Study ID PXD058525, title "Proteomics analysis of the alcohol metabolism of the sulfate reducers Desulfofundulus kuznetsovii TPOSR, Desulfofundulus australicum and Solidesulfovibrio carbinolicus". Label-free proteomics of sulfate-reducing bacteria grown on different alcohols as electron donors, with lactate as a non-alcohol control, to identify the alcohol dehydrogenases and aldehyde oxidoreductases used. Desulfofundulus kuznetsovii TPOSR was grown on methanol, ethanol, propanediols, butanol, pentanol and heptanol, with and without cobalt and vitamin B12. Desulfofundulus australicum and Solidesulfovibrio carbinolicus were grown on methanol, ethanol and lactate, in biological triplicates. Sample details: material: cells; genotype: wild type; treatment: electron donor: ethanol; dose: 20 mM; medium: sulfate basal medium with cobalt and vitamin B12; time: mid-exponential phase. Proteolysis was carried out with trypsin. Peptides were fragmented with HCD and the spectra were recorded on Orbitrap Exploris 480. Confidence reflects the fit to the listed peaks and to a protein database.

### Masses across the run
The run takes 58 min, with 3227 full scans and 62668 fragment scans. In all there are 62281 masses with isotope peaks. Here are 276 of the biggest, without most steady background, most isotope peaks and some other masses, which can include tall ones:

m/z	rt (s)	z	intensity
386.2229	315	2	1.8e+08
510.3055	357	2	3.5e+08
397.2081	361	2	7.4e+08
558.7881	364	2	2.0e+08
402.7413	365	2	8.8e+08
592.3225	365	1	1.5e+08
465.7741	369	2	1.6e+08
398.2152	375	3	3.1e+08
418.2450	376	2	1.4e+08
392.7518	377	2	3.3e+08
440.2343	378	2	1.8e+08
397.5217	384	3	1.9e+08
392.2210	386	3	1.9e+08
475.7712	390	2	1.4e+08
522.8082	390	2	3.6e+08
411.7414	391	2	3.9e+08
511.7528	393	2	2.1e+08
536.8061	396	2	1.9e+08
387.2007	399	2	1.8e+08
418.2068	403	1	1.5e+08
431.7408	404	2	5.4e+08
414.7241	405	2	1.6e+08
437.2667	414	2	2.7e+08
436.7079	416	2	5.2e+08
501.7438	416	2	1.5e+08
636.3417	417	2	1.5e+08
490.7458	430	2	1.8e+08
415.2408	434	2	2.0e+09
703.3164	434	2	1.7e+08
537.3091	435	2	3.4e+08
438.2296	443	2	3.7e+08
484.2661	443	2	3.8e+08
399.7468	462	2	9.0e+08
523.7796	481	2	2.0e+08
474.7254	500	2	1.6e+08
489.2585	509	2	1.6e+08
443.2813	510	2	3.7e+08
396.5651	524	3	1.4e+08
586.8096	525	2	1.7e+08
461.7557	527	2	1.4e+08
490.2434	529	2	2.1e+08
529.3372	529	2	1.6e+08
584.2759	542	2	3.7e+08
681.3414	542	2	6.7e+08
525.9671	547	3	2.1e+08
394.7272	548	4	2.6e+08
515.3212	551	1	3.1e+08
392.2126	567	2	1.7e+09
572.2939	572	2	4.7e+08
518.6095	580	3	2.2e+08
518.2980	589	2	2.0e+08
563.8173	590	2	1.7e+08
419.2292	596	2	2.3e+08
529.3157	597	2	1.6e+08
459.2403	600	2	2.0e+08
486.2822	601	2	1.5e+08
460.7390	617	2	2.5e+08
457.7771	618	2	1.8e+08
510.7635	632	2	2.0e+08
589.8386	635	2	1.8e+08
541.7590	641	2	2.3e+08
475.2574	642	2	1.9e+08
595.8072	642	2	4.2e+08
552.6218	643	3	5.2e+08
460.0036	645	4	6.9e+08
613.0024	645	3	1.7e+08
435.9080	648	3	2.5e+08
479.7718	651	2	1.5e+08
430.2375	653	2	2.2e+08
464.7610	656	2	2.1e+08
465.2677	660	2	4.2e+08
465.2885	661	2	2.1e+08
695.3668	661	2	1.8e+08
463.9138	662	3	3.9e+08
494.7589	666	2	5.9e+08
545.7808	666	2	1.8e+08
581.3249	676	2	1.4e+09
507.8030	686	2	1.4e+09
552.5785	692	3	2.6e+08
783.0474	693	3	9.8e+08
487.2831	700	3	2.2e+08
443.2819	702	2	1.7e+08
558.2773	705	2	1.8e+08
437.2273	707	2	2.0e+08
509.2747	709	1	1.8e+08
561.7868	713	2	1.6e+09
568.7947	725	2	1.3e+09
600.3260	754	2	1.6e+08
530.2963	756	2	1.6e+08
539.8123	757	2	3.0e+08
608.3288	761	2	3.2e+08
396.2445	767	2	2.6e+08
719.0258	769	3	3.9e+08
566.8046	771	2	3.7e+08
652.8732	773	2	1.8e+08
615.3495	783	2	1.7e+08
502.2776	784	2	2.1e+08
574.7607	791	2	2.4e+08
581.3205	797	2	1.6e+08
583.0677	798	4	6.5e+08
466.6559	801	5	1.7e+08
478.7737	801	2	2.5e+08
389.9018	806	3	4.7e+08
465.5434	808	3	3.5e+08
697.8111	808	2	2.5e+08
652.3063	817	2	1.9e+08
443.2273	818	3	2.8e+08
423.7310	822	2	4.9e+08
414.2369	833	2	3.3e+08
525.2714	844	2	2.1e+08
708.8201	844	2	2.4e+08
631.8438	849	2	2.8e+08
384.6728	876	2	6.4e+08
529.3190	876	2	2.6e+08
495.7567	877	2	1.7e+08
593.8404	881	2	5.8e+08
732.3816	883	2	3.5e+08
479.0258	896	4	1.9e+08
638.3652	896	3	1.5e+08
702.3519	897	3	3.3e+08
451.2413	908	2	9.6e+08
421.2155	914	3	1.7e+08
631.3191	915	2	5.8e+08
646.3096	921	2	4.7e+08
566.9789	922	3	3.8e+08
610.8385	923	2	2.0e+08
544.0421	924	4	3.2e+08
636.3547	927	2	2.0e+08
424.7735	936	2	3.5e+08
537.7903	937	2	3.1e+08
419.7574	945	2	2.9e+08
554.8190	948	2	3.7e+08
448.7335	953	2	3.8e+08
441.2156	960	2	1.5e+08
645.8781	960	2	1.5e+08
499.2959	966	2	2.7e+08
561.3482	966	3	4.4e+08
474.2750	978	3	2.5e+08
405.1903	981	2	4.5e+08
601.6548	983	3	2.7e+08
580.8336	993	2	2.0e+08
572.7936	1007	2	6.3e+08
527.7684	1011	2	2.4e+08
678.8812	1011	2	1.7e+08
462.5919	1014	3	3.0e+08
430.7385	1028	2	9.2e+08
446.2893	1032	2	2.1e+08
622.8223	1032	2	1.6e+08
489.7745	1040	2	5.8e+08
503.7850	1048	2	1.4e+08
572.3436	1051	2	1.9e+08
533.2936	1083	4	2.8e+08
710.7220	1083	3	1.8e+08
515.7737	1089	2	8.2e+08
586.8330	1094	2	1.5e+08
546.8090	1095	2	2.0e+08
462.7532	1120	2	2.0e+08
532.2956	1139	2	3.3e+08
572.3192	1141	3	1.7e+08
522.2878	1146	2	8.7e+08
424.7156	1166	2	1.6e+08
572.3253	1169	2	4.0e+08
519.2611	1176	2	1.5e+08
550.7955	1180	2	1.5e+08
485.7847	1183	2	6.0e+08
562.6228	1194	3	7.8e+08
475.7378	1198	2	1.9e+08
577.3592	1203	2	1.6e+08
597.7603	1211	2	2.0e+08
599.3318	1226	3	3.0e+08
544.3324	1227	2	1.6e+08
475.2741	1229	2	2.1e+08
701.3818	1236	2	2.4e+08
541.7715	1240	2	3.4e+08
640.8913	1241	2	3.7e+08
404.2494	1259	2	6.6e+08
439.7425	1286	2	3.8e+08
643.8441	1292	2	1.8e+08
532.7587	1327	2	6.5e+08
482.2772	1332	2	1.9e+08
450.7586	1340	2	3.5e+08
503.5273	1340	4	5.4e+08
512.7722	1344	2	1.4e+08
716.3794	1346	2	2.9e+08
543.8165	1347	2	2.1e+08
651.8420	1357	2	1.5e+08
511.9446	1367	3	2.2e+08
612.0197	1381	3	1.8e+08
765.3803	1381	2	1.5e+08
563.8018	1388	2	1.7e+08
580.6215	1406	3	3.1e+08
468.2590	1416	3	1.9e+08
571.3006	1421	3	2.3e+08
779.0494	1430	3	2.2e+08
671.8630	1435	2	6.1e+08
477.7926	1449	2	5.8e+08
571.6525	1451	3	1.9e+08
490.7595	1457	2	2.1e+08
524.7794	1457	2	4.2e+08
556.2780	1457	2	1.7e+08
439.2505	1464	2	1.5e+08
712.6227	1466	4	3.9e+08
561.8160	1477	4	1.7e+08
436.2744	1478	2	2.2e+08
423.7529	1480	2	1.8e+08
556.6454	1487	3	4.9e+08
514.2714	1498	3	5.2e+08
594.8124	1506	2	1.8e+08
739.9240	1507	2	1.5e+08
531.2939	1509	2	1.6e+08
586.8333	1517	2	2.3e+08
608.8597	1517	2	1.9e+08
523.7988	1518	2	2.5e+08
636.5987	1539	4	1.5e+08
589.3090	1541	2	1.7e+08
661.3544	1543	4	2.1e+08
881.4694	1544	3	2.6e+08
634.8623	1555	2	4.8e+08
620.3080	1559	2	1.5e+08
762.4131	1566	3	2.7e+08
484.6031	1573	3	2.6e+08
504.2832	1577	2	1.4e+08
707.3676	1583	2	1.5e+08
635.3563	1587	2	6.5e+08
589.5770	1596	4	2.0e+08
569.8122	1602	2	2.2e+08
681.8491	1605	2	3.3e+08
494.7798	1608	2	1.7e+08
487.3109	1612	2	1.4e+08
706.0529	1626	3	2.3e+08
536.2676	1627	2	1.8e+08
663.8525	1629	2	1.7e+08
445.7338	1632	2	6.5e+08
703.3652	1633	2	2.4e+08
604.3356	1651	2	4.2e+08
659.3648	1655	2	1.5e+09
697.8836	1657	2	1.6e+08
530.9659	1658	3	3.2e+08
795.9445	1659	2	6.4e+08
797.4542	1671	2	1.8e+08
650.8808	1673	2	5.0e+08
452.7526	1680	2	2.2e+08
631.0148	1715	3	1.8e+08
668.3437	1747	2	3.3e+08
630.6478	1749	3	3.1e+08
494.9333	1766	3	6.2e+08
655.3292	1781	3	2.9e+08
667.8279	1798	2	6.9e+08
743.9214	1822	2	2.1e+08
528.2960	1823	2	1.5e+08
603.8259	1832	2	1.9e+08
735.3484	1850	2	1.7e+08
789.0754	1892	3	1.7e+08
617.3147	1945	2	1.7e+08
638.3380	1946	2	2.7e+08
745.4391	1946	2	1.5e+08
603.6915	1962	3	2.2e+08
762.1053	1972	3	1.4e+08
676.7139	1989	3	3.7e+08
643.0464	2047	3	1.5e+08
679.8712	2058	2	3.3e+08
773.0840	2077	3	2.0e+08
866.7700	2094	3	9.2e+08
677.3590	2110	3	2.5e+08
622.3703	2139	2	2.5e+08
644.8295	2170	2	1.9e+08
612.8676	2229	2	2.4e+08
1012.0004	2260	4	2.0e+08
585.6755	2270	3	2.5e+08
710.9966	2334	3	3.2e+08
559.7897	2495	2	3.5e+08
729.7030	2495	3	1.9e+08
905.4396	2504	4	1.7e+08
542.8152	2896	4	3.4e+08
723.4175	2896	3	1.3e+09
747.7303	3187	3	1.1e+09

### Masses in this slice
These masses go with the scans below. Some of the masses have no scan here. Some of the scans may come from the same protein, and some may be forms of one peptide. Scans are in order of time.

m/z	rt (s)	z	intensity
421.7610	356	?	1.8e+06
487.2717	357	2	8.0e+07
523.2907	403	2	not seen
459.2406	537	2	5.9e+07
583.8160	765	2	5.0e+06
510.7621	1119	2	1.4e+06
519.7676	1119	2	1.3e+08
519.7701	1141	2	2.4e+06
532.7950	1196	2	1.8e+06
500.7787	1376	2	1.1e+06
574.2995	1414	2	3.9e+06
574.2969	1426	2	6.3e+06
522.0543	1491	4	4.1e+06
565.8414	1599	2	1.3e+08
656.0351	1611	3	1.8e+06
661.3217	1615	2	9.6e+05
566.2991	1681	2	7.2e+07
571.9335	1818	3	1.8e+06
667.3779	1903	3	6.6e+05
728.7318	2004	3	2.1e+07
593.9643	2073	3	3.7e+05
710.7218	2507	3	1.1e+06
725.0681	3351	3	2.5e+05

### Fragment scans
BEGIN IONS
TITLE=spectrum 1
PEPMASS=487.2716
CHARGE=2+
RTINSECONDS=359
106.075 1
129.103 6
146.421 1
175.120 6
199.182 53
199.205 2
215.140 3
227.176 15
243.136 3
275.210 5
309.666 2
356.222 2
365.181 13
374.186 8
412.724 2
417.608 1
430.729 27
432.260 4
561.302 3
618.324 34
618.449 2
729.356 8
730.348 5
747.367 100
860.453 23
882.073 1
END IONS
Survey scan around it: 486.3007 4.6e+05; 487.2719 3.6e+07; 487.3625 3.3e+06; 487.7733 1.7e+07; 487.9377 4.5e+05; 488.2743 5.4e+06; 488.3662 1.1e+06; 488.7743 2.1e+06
Fragment matches: y1 = 175.120, y3 = 432.260, y4 = 561.302, y5 = 618.324, y5 2+ = 309.666, y6 = 747.367, y6 2+ = 374.186, y7 = 860.453, y7 2+ = 430.729, b2 = 227.176, b3 = 356.222, y6-H2O = 729.356, y6-H2O 2+ = 365.181, a2 = 199.182, int IE-CO = 215.140, int IE = 243.136
First choice: IIEGEKER (secure, 99%)
Source protein: Large ribosomal subunit protein bL19 (rplS, A0A4P6HJE3, Solidesulfovibrio carbinolicus)

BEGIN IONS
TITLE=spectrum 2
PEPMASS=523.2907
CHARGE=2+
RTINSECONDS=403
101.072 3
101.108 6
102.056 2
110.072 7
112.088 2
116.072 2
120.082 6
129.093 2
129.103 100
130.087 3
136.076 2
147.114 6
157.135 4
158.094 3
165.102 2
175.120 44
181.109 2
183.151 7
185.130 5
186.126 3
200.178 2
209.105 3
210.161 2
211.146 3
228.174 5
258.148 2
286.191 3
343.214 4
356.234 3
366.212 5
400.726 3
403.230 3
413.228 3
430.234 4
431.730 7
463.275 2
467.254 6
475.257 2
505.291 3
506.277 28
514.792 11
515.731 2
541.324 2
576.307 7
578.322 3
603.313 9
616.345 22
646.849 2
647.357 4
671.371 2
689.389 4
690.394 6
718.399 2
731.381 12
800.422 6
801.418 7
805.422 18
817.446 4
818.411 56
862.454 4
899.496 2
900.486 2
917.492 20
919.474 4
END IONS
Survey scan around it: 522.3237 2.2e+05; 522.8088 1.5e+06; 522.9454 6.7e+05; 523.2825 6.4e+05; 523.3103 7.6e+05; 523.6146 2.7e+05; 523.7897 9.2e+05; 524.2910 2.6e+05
Fragment matches: y1 = 175.120, y3 = 403.230, y6 = 616.345, y7 = 731.381, y8 = 818.411, y9 = 917.492, b2 = 228.174, b4 = 430.234, y1-NH3 = 158.094, y5-H2O = 541.324, b2-H2O = 210.161, b2-NH3 = 211.146, a1 = 101.108, a2 = 200.178, imm E = 102.056, imm R-NH3 = 112.088
First choice: KVSDGVGVER (secure, 99%)
Source protein: Large ribosomal subunit protein bL19 (rplS, A0A4P6HJE3, Solidesulfovibrio carbinolicus)
Another precursor seems to contribute: KVQITAQEK, charge 2, m/z 522.81; its peaks: y1 = 147.114, b3 = 356.234, y4 = 475.257, y5 = 576.307, y6 = 689.389, y7 = 817.446

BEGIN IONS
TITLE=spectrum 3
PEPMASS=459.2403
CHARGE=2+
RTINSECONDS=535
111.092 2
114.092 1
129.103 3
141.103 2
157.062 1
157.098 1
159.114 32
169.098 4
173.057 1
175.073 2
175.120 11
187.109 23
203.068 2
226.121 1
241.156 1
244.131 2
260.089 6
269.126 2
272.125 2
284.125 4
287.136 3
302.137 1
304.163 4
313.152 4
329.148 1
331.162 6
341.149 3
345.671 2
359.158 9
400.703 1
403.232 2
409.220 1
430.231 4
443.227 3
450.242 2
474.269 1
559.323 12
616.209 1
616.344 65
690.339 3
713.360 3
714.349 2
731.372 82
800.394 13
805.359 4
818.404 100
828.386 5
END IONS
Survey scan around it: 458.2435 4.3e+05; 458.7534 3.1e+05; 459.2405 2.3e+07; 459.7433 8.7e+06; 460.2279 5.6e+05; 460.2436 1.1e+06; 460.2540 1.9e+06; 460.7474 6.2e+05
Compared with scan 2, this peptide measures about 128.10 Da lighter. Shared peaks include scan 2's y1, y3, y6, y7 and y8. Shifted by that mass: that scan's b4 to 302.137 (b3 here).
Fragment matches: y1 = 175.120, y2 = 304.163, y3 = 403.232, y5 = 559.323, y6 = 616.344, y7 = 731.372, y8 = 818.404, b2 = 187.109, b3 = 302.137, b4 = 359.158, y2-NH3 = 287.136, y4-NH3 = 443.227, y7-H2O = 713.360, y7-NH3 = 714.349, y8-H2O = 800.394, y8-H2O 2+ = 400.703, b2-H2O = 169.098, b3-H2O = 284.125, b4-H2O = 341.149, a2 = 159.114, a4 = 331.162, int GV-CO = 129.103, int GV = 157.098, int DG = 173.057, int SD-CO = 175.073, int SD = 203.068, int SDG = 260.089, int DGV = 272.125, int DGVG = 329.148
First choice: VSDGVGVER (secure, 99%)
Source protein: Large ribosomal subunit protein bL19 (rplS, A0A4P6HJE3, Solidesulfovibrio carbinolicus)

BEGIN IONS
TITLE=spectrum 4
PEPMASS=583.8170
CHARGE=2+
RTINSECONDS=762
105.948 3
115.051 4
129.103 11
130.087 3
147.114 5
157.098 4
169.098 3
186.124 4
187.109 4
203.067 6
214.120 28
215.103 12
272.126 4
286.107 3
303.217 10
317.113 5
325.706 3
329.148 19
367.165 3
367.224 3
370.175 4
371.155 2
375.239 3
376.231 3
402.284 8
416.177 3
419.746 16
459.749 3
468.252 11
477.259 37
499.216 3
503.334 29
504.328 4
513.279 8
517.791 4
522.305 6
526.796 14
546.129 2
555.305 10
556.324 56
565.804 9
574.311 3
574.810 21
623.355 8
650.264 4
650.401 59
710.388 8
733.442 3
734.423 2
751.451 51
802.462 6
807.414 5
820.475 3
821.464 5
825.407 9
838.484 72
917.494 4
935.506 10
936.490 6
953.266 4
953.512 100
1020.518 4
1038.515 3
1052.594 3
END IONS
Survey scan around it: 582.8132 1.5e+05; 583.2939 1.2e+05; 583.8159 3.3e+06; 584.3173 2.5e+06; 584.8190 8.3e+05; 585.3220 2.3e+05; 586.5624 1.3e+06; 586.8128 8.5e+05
Fragment matches: y1 = 147.114, y2 = 303.217, y3 = 402.284, y4 = 503.334, y5 = 650.401, y5 2+ = 325.706, y6 = 751.451, y6 2+ = 376.231, y7 = 838.484, y7 2+ = 419.746, y8 = 953.512, y8 2+ = 477.259, y9 2+ = 526.796, y10 2+ = 555.305, b2 = 115.051, b3 = 214.120, b4 = 329.148, b5 = 416.177, b10 = 1020.518, y1-H2O = 129.103, y1-NH3 = 130.087, y6-H2O = 733.442, y6-NH3 = 734.423, y6-H2O 2+ = 367.224, y7-H2O = 820.475, y7-NH3 = 821.464, y8-H2O = 935.506, y8-NH3 = 936.490, y8-H2O 2+ = 468.252, y9-H2O 2+ = 517.791, b6-H2O = 499.216, a3 = 186.124, p-H2O 2+ = 574.810, int GV = 157.098, int VD-CO = 187.109, int DS = 203.067, int VD = 215.103, int GVD = 272.126
First choice: GGVDSTFTVRK (secure, 99%)
Source protein: Large ribosomal subunit protein bL19 (rplS, A0A4P6HJE3, Solidesulfovibrio carbinolicus)

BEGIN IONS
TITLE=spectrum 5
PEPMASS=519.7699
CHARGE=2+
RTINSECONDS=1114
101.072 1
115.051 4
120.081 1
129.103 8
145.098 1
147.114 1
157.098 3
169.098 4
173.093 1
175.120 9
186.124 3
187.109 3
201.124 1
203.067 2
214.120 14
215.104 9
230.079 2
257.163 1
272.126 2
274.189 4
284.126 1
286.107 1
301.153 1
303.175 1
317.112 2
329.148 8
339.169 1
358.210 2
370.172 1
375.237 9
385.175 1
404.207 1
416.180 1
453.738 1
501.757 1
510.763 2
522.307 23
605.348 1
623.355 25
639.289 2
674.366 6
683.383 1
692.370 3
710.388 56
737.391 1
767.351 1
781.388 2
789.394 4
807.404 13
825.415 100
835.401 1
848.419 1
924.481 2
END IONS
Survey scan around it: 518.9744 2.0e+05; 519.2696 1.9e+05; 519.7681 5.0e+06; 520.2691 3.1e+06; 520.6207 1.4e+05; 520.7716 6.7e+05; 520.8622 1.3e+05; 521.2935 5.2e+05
Compared with scan 4, this peptide measures about 128.09 Da lighter. The peaks in common include scan 4's b2, b3, b4 and b5. Shifted by that mass: that scan's y2 to 175.120 (y1 here), y3 to 274.189 (y2 here), y4 to 375.237 (y3 here), y5 to 522.307 (y4 here), y6 to 623.355 (y5 here).
Fragment matches: y1 = 175.120, y2 = 274.189, y3 = 375.237, y4 = 522.307, y5 = 623.355, y6 = 710.388, y7 = 825.415, y8 = 924.481, b2 = 115.051, b3 = 214.120, b4 = 329.148, b5 = 416.180, y2-NH3 = 257.163, y3-NH3 = 358.210, y5-H2O = 605.348, y5-H2O 2+ = 303.175, y6-H2O = 692.370, y7-H2O = 807.404, y7-H2O 2+ = 404.207, y8-H2O 2+ = 453.738, a3 = 186.124, a4 = 301.153, p-H2O 2+ = 510.763, int GV-CO = 129.103, int GV = 157.098, int VD-CO = 187.109, int TV = 201.124, int DS = 203.067, int VD = 215.104, int GVD = 272.126, imm F = 120.081
First choice: GGVDSTFTVR (secure, 99%)
Source protein: Large ribosomal subunit protein bL19 (rplS, A0A4P6HJE3, Solidesulfovibrio carbinolicus)

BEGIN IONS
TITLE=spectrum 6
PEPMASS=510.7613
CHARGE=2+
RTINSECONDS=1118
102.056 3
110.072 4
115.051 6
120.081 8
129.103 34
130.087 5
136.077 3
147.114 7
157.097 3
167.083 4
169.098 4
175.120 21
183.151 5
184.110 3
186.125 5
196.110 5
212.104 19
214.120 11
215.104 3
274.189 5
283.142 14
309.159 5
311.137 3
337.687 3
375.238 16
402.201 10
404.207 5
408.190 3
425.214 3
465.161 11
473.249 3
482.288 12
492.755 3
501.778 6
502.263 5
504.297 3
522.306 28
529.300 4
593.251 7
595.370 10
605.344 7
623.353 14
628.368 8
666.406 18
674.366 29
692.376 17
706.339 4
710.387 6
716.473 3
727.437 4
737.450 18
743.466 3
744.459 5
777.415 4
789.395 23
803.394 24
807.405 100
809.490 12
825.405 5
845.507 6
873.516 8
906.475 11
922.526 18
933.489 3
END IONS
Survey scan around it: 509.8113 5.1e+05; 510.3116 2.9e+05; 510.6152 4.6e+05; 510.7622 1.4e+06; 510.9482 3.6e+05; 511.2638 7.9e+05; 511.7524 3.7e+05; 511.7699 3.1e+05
Fragment matches: y1 = 175.120, y2 = 274.189, y3 = 375.238, y4 = 522.306, y5 = 623.353, y6 = 710.387, y7 = 807.405, y7 2+ = 404.207, y8 = 906.475, b2 = 115.051, b3 = 214.120, b4 = 311.137, y4-H2O = 504.297, y5-H2O = 605.344, y6-H2O = 692.376, y7-H2O = 789.395, y9-H2O 2+ = 473.249, b3-H2O = 196.110, a3 = 186.125, a4 = 283.142, int GV-CO = 129.103, int GV = 157.097, imm F = 120.081
First choice: GGVD(-h2o)STFTVR (outside chance, 30%); alternatively GGVDS(-h2o)TFTVR (outside chance, 30%); alternatively GGVDST(-h2o)FTVR (outside chance, 25%)
Positional isomers that this scan does not fully resolve.
Source protein: Large ribosomal subunit protein bL19 (rplS, A0A4P6HJE3, Solidesulfovibrio carbinolicus)

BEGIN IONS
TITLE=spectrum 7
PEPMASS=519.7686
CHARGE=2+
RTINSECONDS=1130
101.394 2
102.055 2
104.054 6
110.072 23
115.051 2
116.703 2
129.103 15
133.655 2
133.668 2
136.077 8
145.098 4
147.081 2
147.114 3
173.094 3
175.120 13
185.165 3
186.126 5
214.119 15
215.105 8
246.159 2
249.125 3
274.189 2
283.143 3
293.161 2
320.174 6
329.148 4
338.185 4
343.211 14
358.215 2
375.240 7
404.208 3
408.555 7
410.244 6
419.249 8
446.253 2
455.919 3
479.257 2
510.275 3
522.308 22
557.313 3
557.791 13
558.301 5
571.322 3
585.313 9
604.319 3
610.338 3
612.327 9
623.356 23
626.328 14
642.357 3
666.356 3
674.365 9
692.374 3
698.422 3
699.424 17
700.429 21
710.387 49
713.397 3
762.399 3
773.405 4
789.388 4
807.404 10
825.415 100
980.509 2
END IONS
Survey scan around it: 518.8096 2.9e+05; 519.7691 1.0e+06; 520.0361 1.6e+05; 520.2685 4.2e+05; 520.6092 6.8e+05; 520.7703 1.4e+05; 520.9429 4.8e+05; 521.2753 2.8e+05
Same precursor as scan 5 and at about the same time. Recurring here: scan 5's b4, y1, y2, y3, y4, y5, y6 and y7.
Fragment matches: y1 = 175.120, y2 = 274.189, y3 = 375.240, y4 = 522.308, y5 = 623.356, y6 = 710.387, y7 = 825.415, b2 = 115.051, b3 = 214.119, b4 = 329.148, y3-NH3 = 358.215, y6-H2O = 692.374, y7-H2O = 807.404, y7-H2O 2+ = 404.208, a3 = 186.126, int VD = 215.105, int TF = 249.125
First choice: GGVDSTFTVR (secure, 99%)
Source protein: Large ribosomal subunit protein bL19 (rplS, A0A4P6HJE3, Solidesulfovibrio carbinolicus)

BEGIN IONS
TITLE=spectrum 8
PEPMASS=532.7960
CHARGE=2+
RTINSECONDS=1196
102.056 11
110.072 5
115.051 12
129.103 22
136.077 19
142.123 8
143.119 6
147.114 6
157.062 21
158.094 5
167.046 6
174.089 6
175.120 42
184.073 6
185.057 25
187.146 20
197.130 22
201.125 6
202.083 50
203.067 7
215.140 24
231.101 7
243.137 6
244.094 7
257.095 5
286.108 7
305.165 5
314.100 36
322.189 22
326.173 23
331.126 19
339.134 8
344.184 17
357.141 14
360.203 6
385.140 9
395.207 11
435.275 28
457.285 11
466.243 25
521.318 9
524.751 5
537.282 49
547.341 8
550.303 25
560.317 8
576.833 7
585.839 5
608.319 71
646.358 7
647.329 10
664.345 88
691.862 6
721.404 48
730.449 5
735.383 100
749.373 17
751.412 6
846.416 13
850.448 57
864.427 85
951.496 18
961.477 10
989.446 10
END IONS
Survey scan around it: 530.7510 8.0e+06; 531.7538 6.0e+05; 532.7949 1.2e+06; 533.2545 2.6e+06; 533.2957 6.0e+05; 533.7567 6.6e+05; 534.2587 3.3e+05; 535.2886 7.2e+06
Fragment matches: y1 = 175.120, y3 = 395.207, y4 = 466.243, y5 = 537.282, y6 = 608.319, y7 = 721.404, y8 = 850.448, y9 = 951.496, b2 = 215.140, b3 = 344.184, y1-NH3 = 158.094, b2-H2O = 197.130, b3-H2O = 326.173, a2 = 187.146, imm E = 102.056, imm Y = 136.077
First choice: LTELAAAYGR (secure, 99%)
Source protein: 5-oxoprolinase (C3Y92_12935, A0A4V0YR01, Solidesulfovibrio carbinolicus)

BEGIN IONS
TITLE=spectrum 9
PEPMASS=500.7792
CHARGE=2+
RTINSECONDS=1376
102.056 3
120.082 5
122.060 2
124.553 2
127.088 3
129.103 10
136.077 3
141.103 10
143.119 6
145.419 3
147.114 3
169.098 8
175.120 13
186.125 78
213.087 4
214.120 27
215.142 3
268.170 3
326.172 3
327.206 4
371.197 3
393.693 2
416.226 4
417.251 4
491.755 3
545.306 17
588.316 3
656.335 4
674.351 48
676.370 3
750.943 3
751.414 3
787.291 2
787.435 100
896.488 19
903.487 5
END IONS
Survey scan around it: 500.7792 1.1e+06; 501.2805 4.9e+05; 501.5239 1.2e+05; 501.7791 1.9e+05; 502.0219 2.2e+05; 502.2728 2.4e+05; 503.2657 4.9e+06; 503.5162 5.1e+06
Fragment matches: y1 = 175.120, y3 = 417.251, y4 = 545.306, y5 = 674.351, y6 = 787.435, b2 = 214.120, b3 = 327.206, y5-H2O = 656.335, a2 = 186.125, int IEQ = 371.197, imm E = 102.056
First choice: NVIEQLER (secure, 99%)
Source protein: Large ribosomal subunit protein bL19 (rplS, A0A4P6HJE3, Solidesulfovibrio carbinolicus)

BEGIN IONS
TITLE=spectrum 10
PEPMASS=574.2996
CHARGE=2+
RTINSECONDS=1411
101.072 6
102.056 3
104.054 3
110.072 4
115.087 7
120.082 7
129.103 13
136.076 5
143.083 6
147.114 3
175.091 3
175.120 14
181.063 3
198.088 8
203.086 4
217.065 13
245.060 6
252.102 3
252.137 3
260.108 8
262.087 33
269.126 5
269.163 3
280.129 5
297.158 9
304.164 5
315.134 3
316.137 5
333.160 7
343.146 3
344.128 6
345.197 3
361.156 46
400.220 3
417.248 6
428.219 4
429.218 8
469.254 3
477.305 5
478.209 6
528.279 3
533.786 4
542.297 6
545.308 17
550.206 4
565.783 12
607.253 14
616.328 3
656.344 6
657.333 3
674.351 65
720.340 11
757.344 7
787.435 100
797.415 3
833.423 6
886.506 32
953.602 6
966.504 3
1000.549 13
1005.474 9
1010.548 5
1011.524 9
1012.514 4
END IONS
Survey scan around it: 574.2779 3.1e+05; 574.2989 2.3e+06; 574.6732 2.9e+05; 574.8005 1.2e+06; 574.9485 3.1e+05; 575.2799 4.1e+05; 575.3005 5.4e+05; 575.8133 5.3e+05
Relative to scan 9, the neutral mass is about 147.04 Da heavier. Shared peaks include scan 9's y1, y3, y4, y5 and y6. Shifted by that mass: scan 9's b2 to 361.156 (b3 here).
Fragment matches: y1 = 175.120, y2 = 304.164, y3 = 417.248, y4 = 545.308, y5 = 674.351, y6 = 787.435, y7 = 886.506, y8 = 1000.549, b2 = 262.087, b3 = 361.156, y3-NH3 = 400.220, y4-NH3 = 528.279, y5-H2O = 656.344, b2-CH4SO = 198.088, b2-NH3 = 245.060, b3-CH4SO = 297.158, b3-H2O = 343.146, b3-NH3 = 344.128, a3 = 333.160, p-CH4SO 2+ = 542.297, p-NH3 2+ = 565.783, imm Q = 101.072, imm E = 102.056, imm M = 104.054
First choice: M(ox)NVIEQLER (probable, 90%)
Source protein: Large ribosomal subunit protein bL19 (rplS, A0A4P6HJE3, Solidesulfovibrio carbinolicus)

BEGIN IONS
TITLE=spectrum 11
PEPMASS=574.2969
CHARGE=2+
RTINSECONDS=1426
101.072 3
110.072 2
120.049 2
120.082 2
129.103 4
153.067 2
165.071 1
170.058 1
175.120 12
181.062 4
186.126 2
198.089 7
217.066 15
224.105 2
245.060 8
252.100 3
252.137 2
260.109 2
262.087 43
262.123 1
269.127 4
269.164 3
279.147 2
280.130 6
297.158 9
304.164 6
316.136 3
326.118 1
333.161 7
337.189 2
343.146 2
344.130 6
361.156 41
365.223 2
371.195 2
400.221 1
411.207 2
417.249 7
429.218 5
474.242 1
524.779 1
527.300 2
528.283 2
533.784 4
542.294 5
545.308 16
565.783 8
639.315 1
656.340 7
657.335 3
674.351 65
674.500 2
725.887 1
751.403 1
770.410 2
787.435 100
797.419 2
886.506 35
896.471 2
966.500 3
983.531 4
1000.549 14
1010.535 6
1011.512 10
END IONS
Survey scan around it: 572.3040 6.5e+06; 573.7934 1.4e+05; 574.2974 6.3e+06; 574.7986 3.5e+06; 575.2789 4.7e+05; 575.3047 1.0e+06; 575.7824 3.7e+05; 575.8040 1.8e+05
The same precursor as scan 10 and at about the same time. Recurring here: scan 10's y1, y2, y3, y4, y5, y6, y7 and y8.
Fragment matches: y1 = 175.120, y2 = 304.164, y3 = 417.249, y4 = 545.308, y5 = 674.351, y6 = 787.435, y7 = 886.506, y8 = 1000.549, b2 = 262.087, b3 = 361.156, b4 = 474.242, y3-NH3 = 400.221, y4-H2O = 527.300, y4-NH3 = 528.283, y5-H2O = 656.340, y6-NH3 = 770.410, y8-NH3 = 983.531, b2-CH4SO = 198.089, b2-NH3 = 245.060, b3-CH4SO = 297.158, b3-H2O = 343.146, b3-NH3 = 344.130, a1 = 120.049, a3 = 333.161, p-CH4SO 2+ = 542.294, p-NH3 2+ = 565.783, int IEQ = 371.195, imm Q = 101.072
First choice: M(ox)NVIEQLER (secure, 99%)
Source protein: Large ribosomal subunit protein bL19 (rplS, A0A4P6HJE3, Solidesulfovibrio carbinolicus)

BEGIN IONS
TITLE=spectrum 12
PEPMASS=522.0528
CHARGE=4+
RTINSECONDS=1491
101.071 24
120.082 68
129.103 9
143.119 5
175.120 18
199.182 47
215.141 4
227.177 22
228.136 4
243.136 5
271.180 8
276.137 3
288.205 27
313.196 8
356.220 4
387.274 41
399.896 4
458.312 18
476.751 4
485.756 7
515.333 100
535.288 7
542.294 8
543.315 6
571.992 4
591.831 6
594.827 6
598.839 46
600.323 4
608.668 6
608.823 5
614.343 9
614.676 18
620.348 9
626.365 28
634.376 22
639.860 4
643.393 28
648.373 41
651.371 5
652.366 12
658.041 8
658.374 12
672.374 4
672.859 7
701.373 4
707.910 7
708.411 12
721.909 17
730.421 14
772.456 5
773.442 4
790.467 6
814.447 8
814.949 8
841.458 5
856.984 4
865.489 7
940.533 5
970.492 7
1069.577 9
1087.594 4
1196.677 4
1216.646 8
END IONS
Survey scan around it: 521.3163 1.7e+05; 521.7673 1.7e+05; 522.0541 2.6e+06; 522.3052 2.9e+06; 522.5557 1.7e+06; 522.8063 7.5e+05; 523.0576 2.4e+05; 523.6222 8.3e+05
Against scan 1, this peptide measures about 1111.65 Da heavier. Shared peaks include scan 1's b2, b3 and y1. Shifted by that mass, divided by the ion's charge: scan 1's y5 2+ to 865.489 (y15 2+ here).
Fragment matches: y1 = 175.120, y2 = 288.205, y3 = 387.274, y4 = 458.312, y5 = 515.333, y6 = 643.393, y7 = 790.467, y12 2+ = 708.411, y13 2+ = 772.456, y15 2+ = 865.489, y16 3+ = 620.348, y17 3+ = 658.041, b2 = 227.177, b3 = 356.220, b10 = 1196.677, b10 2+ = 598.839, b11 2+ = 648.373, b12 2+ = 721.909, b14 2+ = 814.447, y2-NH3 = 271.180, y6-NH3 = 626.365, y7-NH3 = 773.442, y15-NH3 2+ = 856.984, b6-H2O = 652.366, b11-NH3 2+ = 639.860, b15-NH3 2+ = 841.458, a2 = 199.182, int IE-CO = 215.141, int QV = 228.136, int IE = 243.136, int FQ = 276.137, imm Q = 101.071, imm F = 120.082, y17 3+ iso1 = 658.374, b14 2+ iso1 = 814.949
First choice: IIEGEKERIQVFQGAVLR (secure, 99%)
Source protein: Large ribosomal subunit protein bL19 (rplS, A0A4P6HJE3, Solidesulfovibrio carbinolicus)

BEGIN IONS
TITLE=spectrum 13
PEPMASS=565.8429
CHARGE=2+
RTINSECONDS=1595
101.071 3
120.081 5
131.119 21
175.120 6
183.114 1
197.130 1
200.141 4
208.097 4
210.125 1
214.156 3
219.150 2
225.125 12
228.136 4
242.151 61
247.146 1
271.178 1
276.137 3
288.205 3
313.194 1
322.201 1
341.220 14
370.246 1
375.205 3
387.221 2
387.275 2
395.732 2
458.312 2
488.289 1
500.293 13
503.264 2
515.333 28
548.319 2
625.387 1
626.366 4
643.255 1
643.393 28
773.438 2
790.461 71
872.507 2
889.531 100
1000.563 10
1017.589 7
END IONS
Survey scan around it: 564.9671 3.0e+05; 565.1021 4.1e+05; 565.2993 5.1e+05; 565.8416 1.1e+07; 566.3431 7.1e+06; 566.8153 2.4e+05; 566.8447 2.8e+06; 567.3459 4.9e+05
Against scan 12, the neutral mass is about 954.51 Da lighter. The peaks in common include that scan's y1, y2, y3, y4, y5, y6 and y7.
Fragment matches: y1 = 175.120, y2 = 288.205, y3 = 387.275, y4 = 458.312, y5 = 515.333, y6 = 643.393, y6 2+ = 322.201, y7 = 790.461, y7 2+ = 395.732, y8 = 889.531, y9 = 1017.589, b2 = 242.151, b3 = 341.220, b4 = 488.289, y2-NH3 = 271.178, y3-NH3 = 370.246, y6-NH3 = 626.366, y7-NH3 = 773.438, y7-NH3 2+ = 387.221, y8-NH3 = 872.507, y9-NH3 = 1000.563, b2-NH3 = 225.125, a2 = 214.156, int QV-CO = 200.141, int VF-CO = 219.150, int QV = 228.136, int VF = 247.146, int FQ = 276.137, int QVF = 375.205, int QVFQ = 503.264, imm Q = 101.071, imm F = 120.081
First choice: IQVFQGAVLR (secure, 99%)
Source protein: Large ribosomal subunit protein bL19 (rplS, A0A4P6HJE3, Solidesulfovibrio carbinolicus)

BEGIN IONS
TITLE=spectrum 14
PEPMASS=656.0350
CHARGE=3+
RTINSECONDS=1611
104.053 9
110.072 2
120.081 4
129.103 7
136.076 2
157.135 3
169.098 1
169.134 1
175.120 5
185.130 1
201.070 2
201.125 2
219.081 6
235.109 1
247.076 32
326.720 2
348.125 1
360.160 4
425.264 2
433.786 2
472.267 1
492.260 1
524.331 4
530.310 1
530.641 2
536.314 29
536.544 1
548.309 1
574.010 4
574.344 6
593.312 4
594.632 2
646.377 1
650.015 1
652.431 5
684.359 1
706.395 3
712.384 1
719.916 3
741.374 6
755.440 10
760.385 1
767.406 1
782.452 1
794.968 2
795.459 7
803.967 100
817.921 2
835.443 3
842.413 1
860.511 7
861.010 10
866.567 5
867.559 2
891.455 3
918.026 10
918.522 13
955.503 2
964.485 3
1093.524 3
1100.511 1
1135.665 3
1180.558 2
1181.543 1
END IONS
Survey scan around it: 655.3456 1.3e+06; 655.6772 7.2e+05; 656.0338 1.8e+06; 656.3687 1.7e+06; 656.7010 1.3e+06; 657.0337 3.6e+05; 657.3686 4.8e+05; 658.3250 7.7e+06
Fragment matches: y1 = 175.120, y3 = 425.264, y4 = 524.331, y5 = 652.431, y5 2+ = 326.720, y7 = 866.567, y7 2+ = 433.786, y10 = 1135.665, y12 2+ = 719.916, y13 2+ = 755.440, y14 2+ = 803.967, y14 3+ = 536.314, y15 2+ = 860.511, y15 3+ = 574.010, y16 2+ = 918.026, b2 = 247.076, b3 = 360.160, y14-H2O 2+ = 794.968, y14-NH3 2+ = 795.459, a2 = 219.081, int PA = 169.098, int PAFR = 472.267, imm M = 104.053, imm H = 110.072, imm F = 120.081, y15 3+ iso1 = 574.344, y15 2+ iso1 = 861.010, y16 2+ iso1 = 918.522
First choice: MDIPAFRPGDTIKVHLR (secure, 99%)
Source protein: Large ribosomal subunit protein bL19 (rplS, A0A4P6HJE3, Solidesulfovibrio carbinolicus)

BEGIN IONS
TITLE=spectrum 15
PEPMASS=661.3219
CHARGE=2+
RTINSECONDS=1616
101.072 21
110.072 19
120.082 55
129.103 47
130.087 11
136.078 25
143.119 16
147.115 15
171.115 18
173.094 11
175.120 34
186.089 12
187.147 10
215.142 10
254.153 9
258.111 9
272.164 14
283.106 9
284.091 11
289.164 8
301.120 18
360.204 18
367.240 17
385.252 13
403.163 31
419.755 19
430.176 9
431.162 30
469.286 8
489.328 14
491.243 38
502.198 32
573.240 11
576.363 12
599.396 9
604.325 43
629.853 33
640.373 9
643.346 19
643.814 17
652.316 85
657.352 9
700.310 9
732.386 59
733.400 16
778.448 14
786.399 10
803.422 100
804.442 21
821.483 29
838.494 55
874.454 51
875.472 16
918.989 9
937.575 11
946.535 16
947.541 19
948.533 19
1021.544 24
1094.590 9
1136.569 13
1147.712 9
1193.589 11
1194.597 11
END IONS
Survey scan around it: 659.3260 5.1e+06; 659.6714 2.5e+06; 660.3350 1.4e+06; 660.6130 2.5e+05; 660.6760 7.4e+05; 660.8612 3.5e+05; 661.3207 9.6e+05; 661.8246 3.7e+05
Fragment matches: y1 = 175.120, y2 = 289.164, y3 = 360.204, y4 = 491.243, y5 = 604.325, y6 = 732.386, y7 = 803.422, y8 = 874.454, y9 = 1021.544, y10 = 1136.569, y11 = 1193.589, b2 = 186.089, b3 = 301.120, y7-NH3 = 786.399, b3-H2O = 283.106, b3-NH3 = 284.091, b4-H2O = 430.176, b4-NH3 = 431.162, b5-NH3 = 502.198, b6-NH3 = 573.240, b7-H2O = 700.310, a1 = 101.072, p-H2O 2+ = 652.316, imm F = 120.082, y11 iso1 = 1194.597
First choice: QGDFAAQIMANR (secure, 99%)
Source protein: 5-oxoprolinase (C3Y92_12935, A0A4V0YR01, Solidesulfovibrio carbinolicus)

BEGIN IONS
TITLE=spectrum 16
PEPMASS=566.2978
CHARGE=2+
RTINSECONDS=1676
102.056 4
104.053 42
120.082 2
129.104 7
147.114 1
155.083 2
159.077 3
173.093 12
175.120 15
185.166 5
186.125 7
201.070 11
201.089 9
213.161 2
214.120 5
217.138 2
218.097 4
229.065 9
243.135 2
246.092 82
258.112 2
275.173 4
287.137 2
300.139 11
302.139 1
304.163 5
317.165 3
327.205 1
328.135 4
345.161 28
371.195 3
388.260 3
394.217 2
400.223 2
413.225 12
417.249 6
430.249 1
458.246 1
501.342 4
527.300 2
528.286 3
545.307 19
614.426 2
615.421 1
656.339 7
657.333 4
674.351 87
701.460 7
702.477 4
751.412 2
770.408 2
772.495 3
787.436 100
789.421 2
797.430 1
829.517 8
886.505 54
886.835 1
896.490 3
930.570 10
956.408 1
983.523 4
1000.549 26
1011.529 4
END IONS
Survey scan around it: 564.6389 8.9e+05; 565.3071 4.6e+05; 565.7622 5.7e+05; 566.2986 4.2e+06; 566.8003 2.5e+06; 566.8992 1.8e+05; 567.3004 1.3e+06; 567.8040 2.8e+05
Against scan 11, this peptide measures about 16.00 Da lighter. Shared peaks include scan 11's y1, y2, y3, y4, y5, y6, y7 and y8. Moved by the same mass: scan 11's b2 to 246.092, b3 to 345.161, b4 to 458.246.
Fragment matches: y1 = 175.120, y2 = 304.163, y3 = 417.249, y4 = 545.307, y5 = 674.351, y6 = 787.436, y6 2+ = 394.217, y7 = 886.505, y8 = 1000.549, b2 = 246.092, b3 = 345.161, b4 = 458.246, y2-NH3 = 287.137, y3-NH3 = 400.223, y4-H2O = 527.300, y4-NH3 = 528.286, y5-H2O = 656.339, y6-NH3 = 770.408, y8-NH3 = 983.523, b2-NH3 = 229.065, b3-NH3 = 328.135, a2 = 218.097, a3 = 317.165, a4 = 430.249, int VI-CO = 185.166, int NV-CO = 186.125, int VI = 213.161, int NV = 214.120, int IE = 243.135, int EQ = 258.112, int NVI = 327.205, int IEQ = 371.195, imm E = 102.056, imm M = 104.053
First choice: MNVIEQLER (secure, 99%)
Source protein: Large ribosomal subunit protein bL19 (rplS, A0A4P6HJE3, Solidesulfovibrio carbinolicus)

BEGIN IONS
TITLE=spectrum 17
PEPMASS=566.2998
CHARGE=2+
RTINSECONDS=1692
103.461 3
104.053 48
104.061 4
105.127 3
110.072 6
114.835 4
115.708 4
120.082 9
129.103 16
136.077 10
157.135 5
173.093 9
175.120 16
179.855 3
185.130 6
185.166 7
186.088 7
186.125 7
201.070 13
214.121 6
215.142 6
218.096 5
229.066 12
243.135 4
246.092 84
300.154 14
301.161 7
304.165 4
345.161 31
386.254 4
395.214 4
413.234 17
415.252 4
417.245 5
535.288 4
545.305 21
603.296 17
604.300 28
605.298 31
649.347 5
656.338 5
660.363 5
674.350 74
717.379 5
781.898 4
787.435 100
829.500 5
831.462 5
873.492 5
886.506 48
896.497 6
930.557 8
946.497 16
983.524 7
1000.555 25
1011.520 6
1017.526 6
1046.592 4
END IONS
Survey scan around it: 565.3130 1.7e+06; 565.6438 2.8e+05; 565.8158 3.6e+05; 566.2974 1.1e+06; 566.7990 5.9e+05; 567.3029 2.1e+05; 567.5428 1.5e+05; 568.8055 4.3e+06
Same precursor as scan 16 and at about the same time. Recurring here: that scan's y1, y2, y3, y4, y5, y6, y7 and y8.
Fragment matches: y1 = 175.120, y2 = 304.165, y3 = 417.245, y4 = 545.305, y5 = 674.350, y6 = 787.435, y7 = 886.506, y8 = 1000.555, b2 = 246.092, b3 = 345.161, y5-H2O = 656.338, y8-NH3 = 983.524, b2-NH3 = 229.066, a2 = 218.096, int NV-CO = 186.125, int NV = 214.121, int IE-CO = 215.142, int IE = 243.135, imm M = 104.053
First choice: MNVIEQLER (secure, 99%)
Source protein: Large ribosomal subunit protein bL19 (rplS, A0A4P6HJE3, Solidesulfovibrio carbinolicus)

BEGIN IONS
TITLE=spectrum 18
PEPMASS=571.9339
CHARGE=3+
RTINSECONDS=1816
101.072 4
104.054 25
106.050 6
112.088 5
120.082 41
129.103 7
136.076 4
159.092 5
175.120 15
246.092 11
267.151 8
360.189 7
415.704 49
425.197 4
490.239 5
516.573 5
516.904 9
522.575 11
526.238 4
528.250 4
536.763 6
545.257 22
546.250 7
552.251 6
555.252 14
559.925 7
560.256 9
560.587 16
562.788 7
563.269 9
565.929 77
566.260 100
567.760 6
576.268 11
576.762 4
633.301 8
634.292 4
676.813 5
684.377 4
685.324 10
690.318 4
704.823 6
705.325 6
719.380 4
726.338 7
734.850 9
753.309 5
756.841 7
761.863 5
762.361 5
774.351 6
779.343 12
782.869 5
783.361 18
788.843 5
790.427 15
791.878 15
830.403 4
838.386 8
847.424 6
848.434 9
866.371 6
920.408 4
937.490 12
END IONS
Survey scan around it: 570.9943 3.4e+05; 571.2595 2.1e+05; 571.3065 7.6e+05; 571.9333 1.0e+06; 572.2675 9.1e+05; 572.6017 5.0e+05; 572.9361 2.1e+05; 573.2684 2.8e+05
Compared with scan 16, the neutral mass is about 582.20 Da heavier. Recurring here: scan 16's b2 and y1. Shifted by that mass, divided by the ion's charge: that scan's y6 2+ to 685.324 (y10 2+ here).
Fragment matches: y1 = 175.120, y4 = 563.269, y5 = 719.380, y5 2+ = 360.189, y10 2+ = 685.324, y11 2+ = 734.850, y11 3+ = 490.239, y12 2+ = 791.878, y12 3+ = 528.250, b2 = 246.092, b6 = 753.309, b7 = 866.371, b9 2+ = 576.268, b11 2+ = 704.823, y4-H2O = 545.257, y4-NH3 = 546.250, y6-H2O = 830.403, y6-H2O 2+ = 415.704, y8-NH3 2+ = 536.763, y10-NH3 2+ = 676.813, y11-NH3 2+ = 726.338, y12-H2O 2+ = 782.869, y12-NH3 2+ = 783.361, b9-NH3 2+ = 567.760, a7 = 838.386, p-H2O 3+ = 565.929, p-NH3 3+ = 566.260, imm Q = 101.072, imm M = 104.054, imm R-NH3 = 112.088, b11 2+ iso1 = 705.325
First choice: MNVIEQLEREQMR with a calcium ion in place of two protons (+37.947 Da); the site is not settled (probable, 90%)
Source protein: Large ribosomal subunit protein bL19 (rplS, A0A4P6HJE3, Solidesulfovibrio carbinolicus)

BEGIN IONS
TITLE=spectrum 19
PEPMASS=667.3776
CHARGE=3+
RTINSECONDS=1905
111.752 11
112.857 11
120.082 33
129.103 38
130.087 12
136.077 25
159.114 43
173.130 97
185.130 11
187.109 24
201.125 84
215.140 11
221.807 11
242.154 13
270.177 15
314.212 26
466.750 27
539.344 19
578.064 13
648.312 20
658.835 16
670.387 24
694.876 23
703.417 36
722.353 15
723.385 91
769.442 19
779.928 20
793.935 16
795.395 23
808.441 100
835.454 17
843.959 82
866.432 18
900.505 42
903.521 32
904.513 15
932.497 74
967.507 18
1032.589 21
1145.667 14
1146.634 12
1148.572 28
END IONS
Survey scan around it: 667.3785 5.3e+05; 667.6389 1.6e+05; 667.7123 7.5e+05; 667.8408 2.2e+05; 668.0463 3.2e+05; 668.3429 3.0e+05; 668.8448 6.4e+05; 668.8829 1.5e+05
Fragment matches: y6 = 703.417, y8 = 903.521, y9 = 1032.589, y10 = 1145.667, y13 2+ = 694.876, y14 2+ = 723.385, y15 2+ = 779.928, y16 2+ = 808.441, y17 2+ = 843.959, y18 2+ = 900.505, b2 = 201.125, b3 = 314.212, y1-H2O = 129.103, y1-NH3 = 130.087, y17-NH3 2+ = 835.454, a2 = 173.130, int VS-CO = 159.114, int LA = 185.130, int VS = 187.109
First choice: SILAGLGGGELETVSLRAEK (probable, 90%)
Source protein: Uncharacterized protein (C3Y92_18575, A0A4P6HPU7, Solidesulfovibrio carbinolicus)

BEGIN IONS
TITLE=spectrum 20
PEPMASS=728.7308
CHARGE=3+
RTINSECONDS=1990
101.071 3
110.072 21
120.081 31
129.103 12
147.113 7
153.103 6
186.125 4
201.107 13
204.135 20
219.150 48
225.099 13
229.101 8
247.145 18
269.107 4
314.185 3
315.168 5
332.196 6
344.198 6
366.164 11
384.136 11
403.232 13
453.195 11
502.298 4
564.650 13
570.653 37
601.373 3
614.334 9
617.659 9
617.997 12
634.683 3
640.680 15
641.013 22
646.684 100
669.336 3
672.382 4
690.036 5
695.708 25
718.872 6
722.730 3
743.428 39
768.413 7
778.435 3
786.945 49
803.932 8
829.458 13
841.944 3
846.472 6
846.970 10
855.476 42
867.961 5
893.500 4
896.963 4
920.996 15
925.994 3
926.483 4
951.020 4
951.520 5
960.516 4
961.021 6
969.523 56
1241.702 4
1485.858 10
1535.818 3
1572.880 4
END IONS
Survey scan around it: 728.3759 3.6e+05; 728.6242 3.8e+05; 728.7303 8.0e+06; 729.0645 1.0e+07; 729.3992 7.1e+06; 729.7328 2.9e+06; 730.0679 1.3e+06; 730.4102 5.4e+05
Fragment matches: y1 = 147.113, y2 = 204.135, y3 = 332.196, y4 = 403.232, y5 = 502.298, y6 = 601.373, y13 = 1485.858, y13 2+ = 743.428, y14 = 1572.880, y14 2+ = 786.945, y15 2+ = 855.476, y16 2+ = 920.996, y16 3+ = 614.334, y17 2+ = 969.523, y17 3+ = 646.684, y18 3+ = 695.708, b2 = 247.145, b3 = 344.198, b14 2+ = 841.944, y1-H2O = 129.103, y2-H2O = 186.125, y3-H2O = 314.185, y3-NH3 = 315.168, y14-NH3 2+ = 778.435, y15-H2O 2+ = 846.472, y15-NH3 2+ = 846.970, y17-H2O 2+ = 960.516, a2 = 219.150, p-H2O 3+ = 722.730, int PM-CO = 201.107, int HS = 225.099, int PM = 229.101, int MH = 269.107, int PMH = 366.164, int PMHS = 453.195, imm Q = 101.071, imm H = 110.072, imm F = 120.081, y17-H2O 2+ iso1 = 961.021
First choice: VFPMHSPFIERIEVVAQGK (secure, 99%)
Source protein: Large ribosomal subunit protein bL19 (rplS, A0A4P6HJE3, Solidesulfovibrio carbinolicus)

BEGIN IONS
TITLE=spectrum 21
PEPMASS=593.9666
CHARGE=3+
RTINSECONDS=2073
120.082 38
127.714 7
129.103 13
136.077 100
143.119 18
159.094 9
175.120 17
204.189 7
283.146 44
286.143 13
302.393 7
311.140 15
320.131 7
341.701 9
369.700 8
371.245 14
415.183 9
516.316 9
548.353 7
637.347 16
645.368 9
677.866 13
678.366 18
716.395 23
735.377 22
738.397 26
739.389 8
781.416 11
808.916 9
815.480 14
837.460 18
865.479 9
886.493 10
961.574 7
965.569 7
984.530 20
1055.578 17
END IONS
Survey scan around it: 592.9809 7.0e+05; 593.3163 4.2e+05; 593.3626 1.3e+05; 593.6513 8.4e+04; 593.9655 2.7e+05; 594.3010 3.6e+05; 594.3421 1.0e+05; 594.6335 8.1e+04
Fragment matches: y1 = 175.120, y3 = 371.245, y5 = 637.347, y6 = 738.397, y6 2+ = 369.700, y7 = 837.460, y8 = 984.530, y9 = 1055.578, y12 2+ = 677.866, y13 2+ = 735.377, y14 2+ = 808.916, b2 = 311.140, a2 = 283.146, int DGL = 286.143, int DGLE = 415.183, imm F = 120.082, imm Y = 136.077, y12 2+ iso1 = 678.366
First choice: YFDGLEAFVTHEPVR (secure, 99%)
Source protein: Uncharacterized protein (C3Y92_18575, A0A4P6HPU7, Solidesulfovibrio carbinolicus)

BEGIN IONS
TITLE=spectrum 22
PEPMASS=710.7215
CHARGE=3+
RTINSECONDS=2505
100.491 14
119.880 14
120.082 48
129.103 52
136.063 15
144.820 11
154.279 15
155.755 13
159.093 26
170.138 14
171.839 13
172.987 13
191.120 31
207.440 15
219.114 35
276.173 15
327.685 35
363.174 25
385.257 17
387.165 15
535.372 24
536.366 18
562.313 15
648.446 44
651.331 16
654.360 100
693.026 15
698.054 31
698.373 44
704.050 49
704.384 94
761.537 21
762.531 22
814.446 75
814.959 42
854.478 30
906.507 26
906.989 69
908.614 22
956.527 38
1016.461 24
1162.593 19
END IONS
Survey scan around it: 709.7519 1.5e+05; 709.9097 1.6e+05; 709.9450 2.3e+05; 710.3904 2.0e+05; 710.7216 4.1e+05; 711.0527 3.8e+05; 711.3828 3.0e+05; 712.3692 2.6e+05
Fragment matches: nothing assigned
First choice: not identified

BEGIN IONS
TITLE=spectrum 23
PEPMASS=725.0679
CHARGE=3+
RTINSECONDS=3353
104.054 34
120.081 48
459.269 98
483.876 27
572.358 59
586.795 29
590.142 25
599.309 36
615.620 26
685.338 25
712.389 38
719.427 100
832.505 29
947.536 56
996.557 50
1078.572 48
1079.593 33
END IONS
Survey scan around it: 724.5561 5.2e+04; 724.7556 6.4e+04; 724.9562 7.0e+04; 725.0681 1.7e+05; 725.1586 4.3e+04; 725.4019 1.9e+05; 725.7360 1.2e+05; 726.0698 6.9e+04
Fragment matches: y4 = 459.269, y5 = 572.358, y6 = 719.427, y7 = 832.505, y8 = 947.536, y9 = 1078.572, b6 = 599.309, b7 = 712.389, imm M = 104.054, imm F = 120.081
First choice: IVAEGEIVQGVMDLFLANVR (probable, 90%)
Source protein: 5-oxoprolinase (C3Y92_12935, A0A4V0YR01, Solidesulfovibrio carbinolicus)

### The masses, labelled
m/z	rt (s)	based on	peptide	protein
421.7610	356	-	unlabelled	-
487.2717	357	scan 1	IIEGEKER	rplS
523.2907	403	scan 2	KVSDGVGVER	rplS
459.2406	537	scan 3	VSDGVGVER	rplS
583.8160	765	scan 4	GGVDSTFTVRK	rplS
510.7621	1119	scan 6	GGVD(-h2o)STFTVR (site uncertain)	rplS
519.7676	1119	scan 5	GGVDSTFTVR	rplS
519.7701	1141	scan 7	GGVDSTFTVR	rplS
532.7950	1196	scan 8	LTELAAAYGR	5-oxoprolinase (A0A4V0YR01)
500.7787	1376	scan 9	NVIEQLER	rplS
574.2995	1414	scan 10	M(ox)NVIEQLER	rplS
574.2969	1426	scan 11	M(ox)NVIEQLER	rplS
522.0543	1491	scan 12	IIEGEKERIQVFQGAVLR	rplS
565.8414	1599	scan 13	IQVFQGAVLR	rplS
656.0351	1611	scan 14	MDIPAFRPGDTIKVHLR	rplS
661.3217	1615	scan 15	QGDFAAQIMANR	5-oxoprolinase (A0A4V0YR01)
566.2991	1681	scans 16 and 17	MNVIEQLER	rplS
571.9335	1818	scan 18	MNVIEQLEREQMR and a calcium ion in place of two protons (+37.947 Da), position not fixed by the fragments	rplS
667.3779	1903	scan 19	SILAGLGGGELETVSLRAEK	Uncharacterized protein (A0A4P6HPU7)
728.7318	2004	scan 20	VFPMHSPFIERIEVVAQGK	rplS
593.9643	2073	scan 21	YFDGLEAFVTHEPVR	Uncharacterized protein (A0A4P6HPU7)
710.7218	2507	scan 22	unlabelled	-
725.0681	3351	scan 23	IVAEGEIVQGVMDLFLANVR	5-oxoprolinase (A0A4V0YR01)

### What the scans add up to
- Scans 1, 2, 3, 4, 5, 6, 7, 9, 10, 11, 12, 13, 14, 16, 17, 18 and 20: 12 peptides of Large ribosomal subunit protein bL19 (rplS, A0A4P6HJE3, Solidesulfovibrio carbinolicus). These scans cover residues 1-48 and 52-90 of its 116 residues.
- Scans 8, 15 and 23: 3 peptides of 5-oxoprolinase (C3Y92_12935, A0A4V0YR01, Solidesulfovibrio carbinolicus). These scans cover residues 152-171, 177-188 and 194-203 of its 521 residues.
- Scans 19 and 21: 2 peptides of Uncharacterized protein (C3Y92_18575, A0A4P6HPU7, Solidesulfovibrio carbinolicus). These scans cover residues 36-70 of its 354 residues.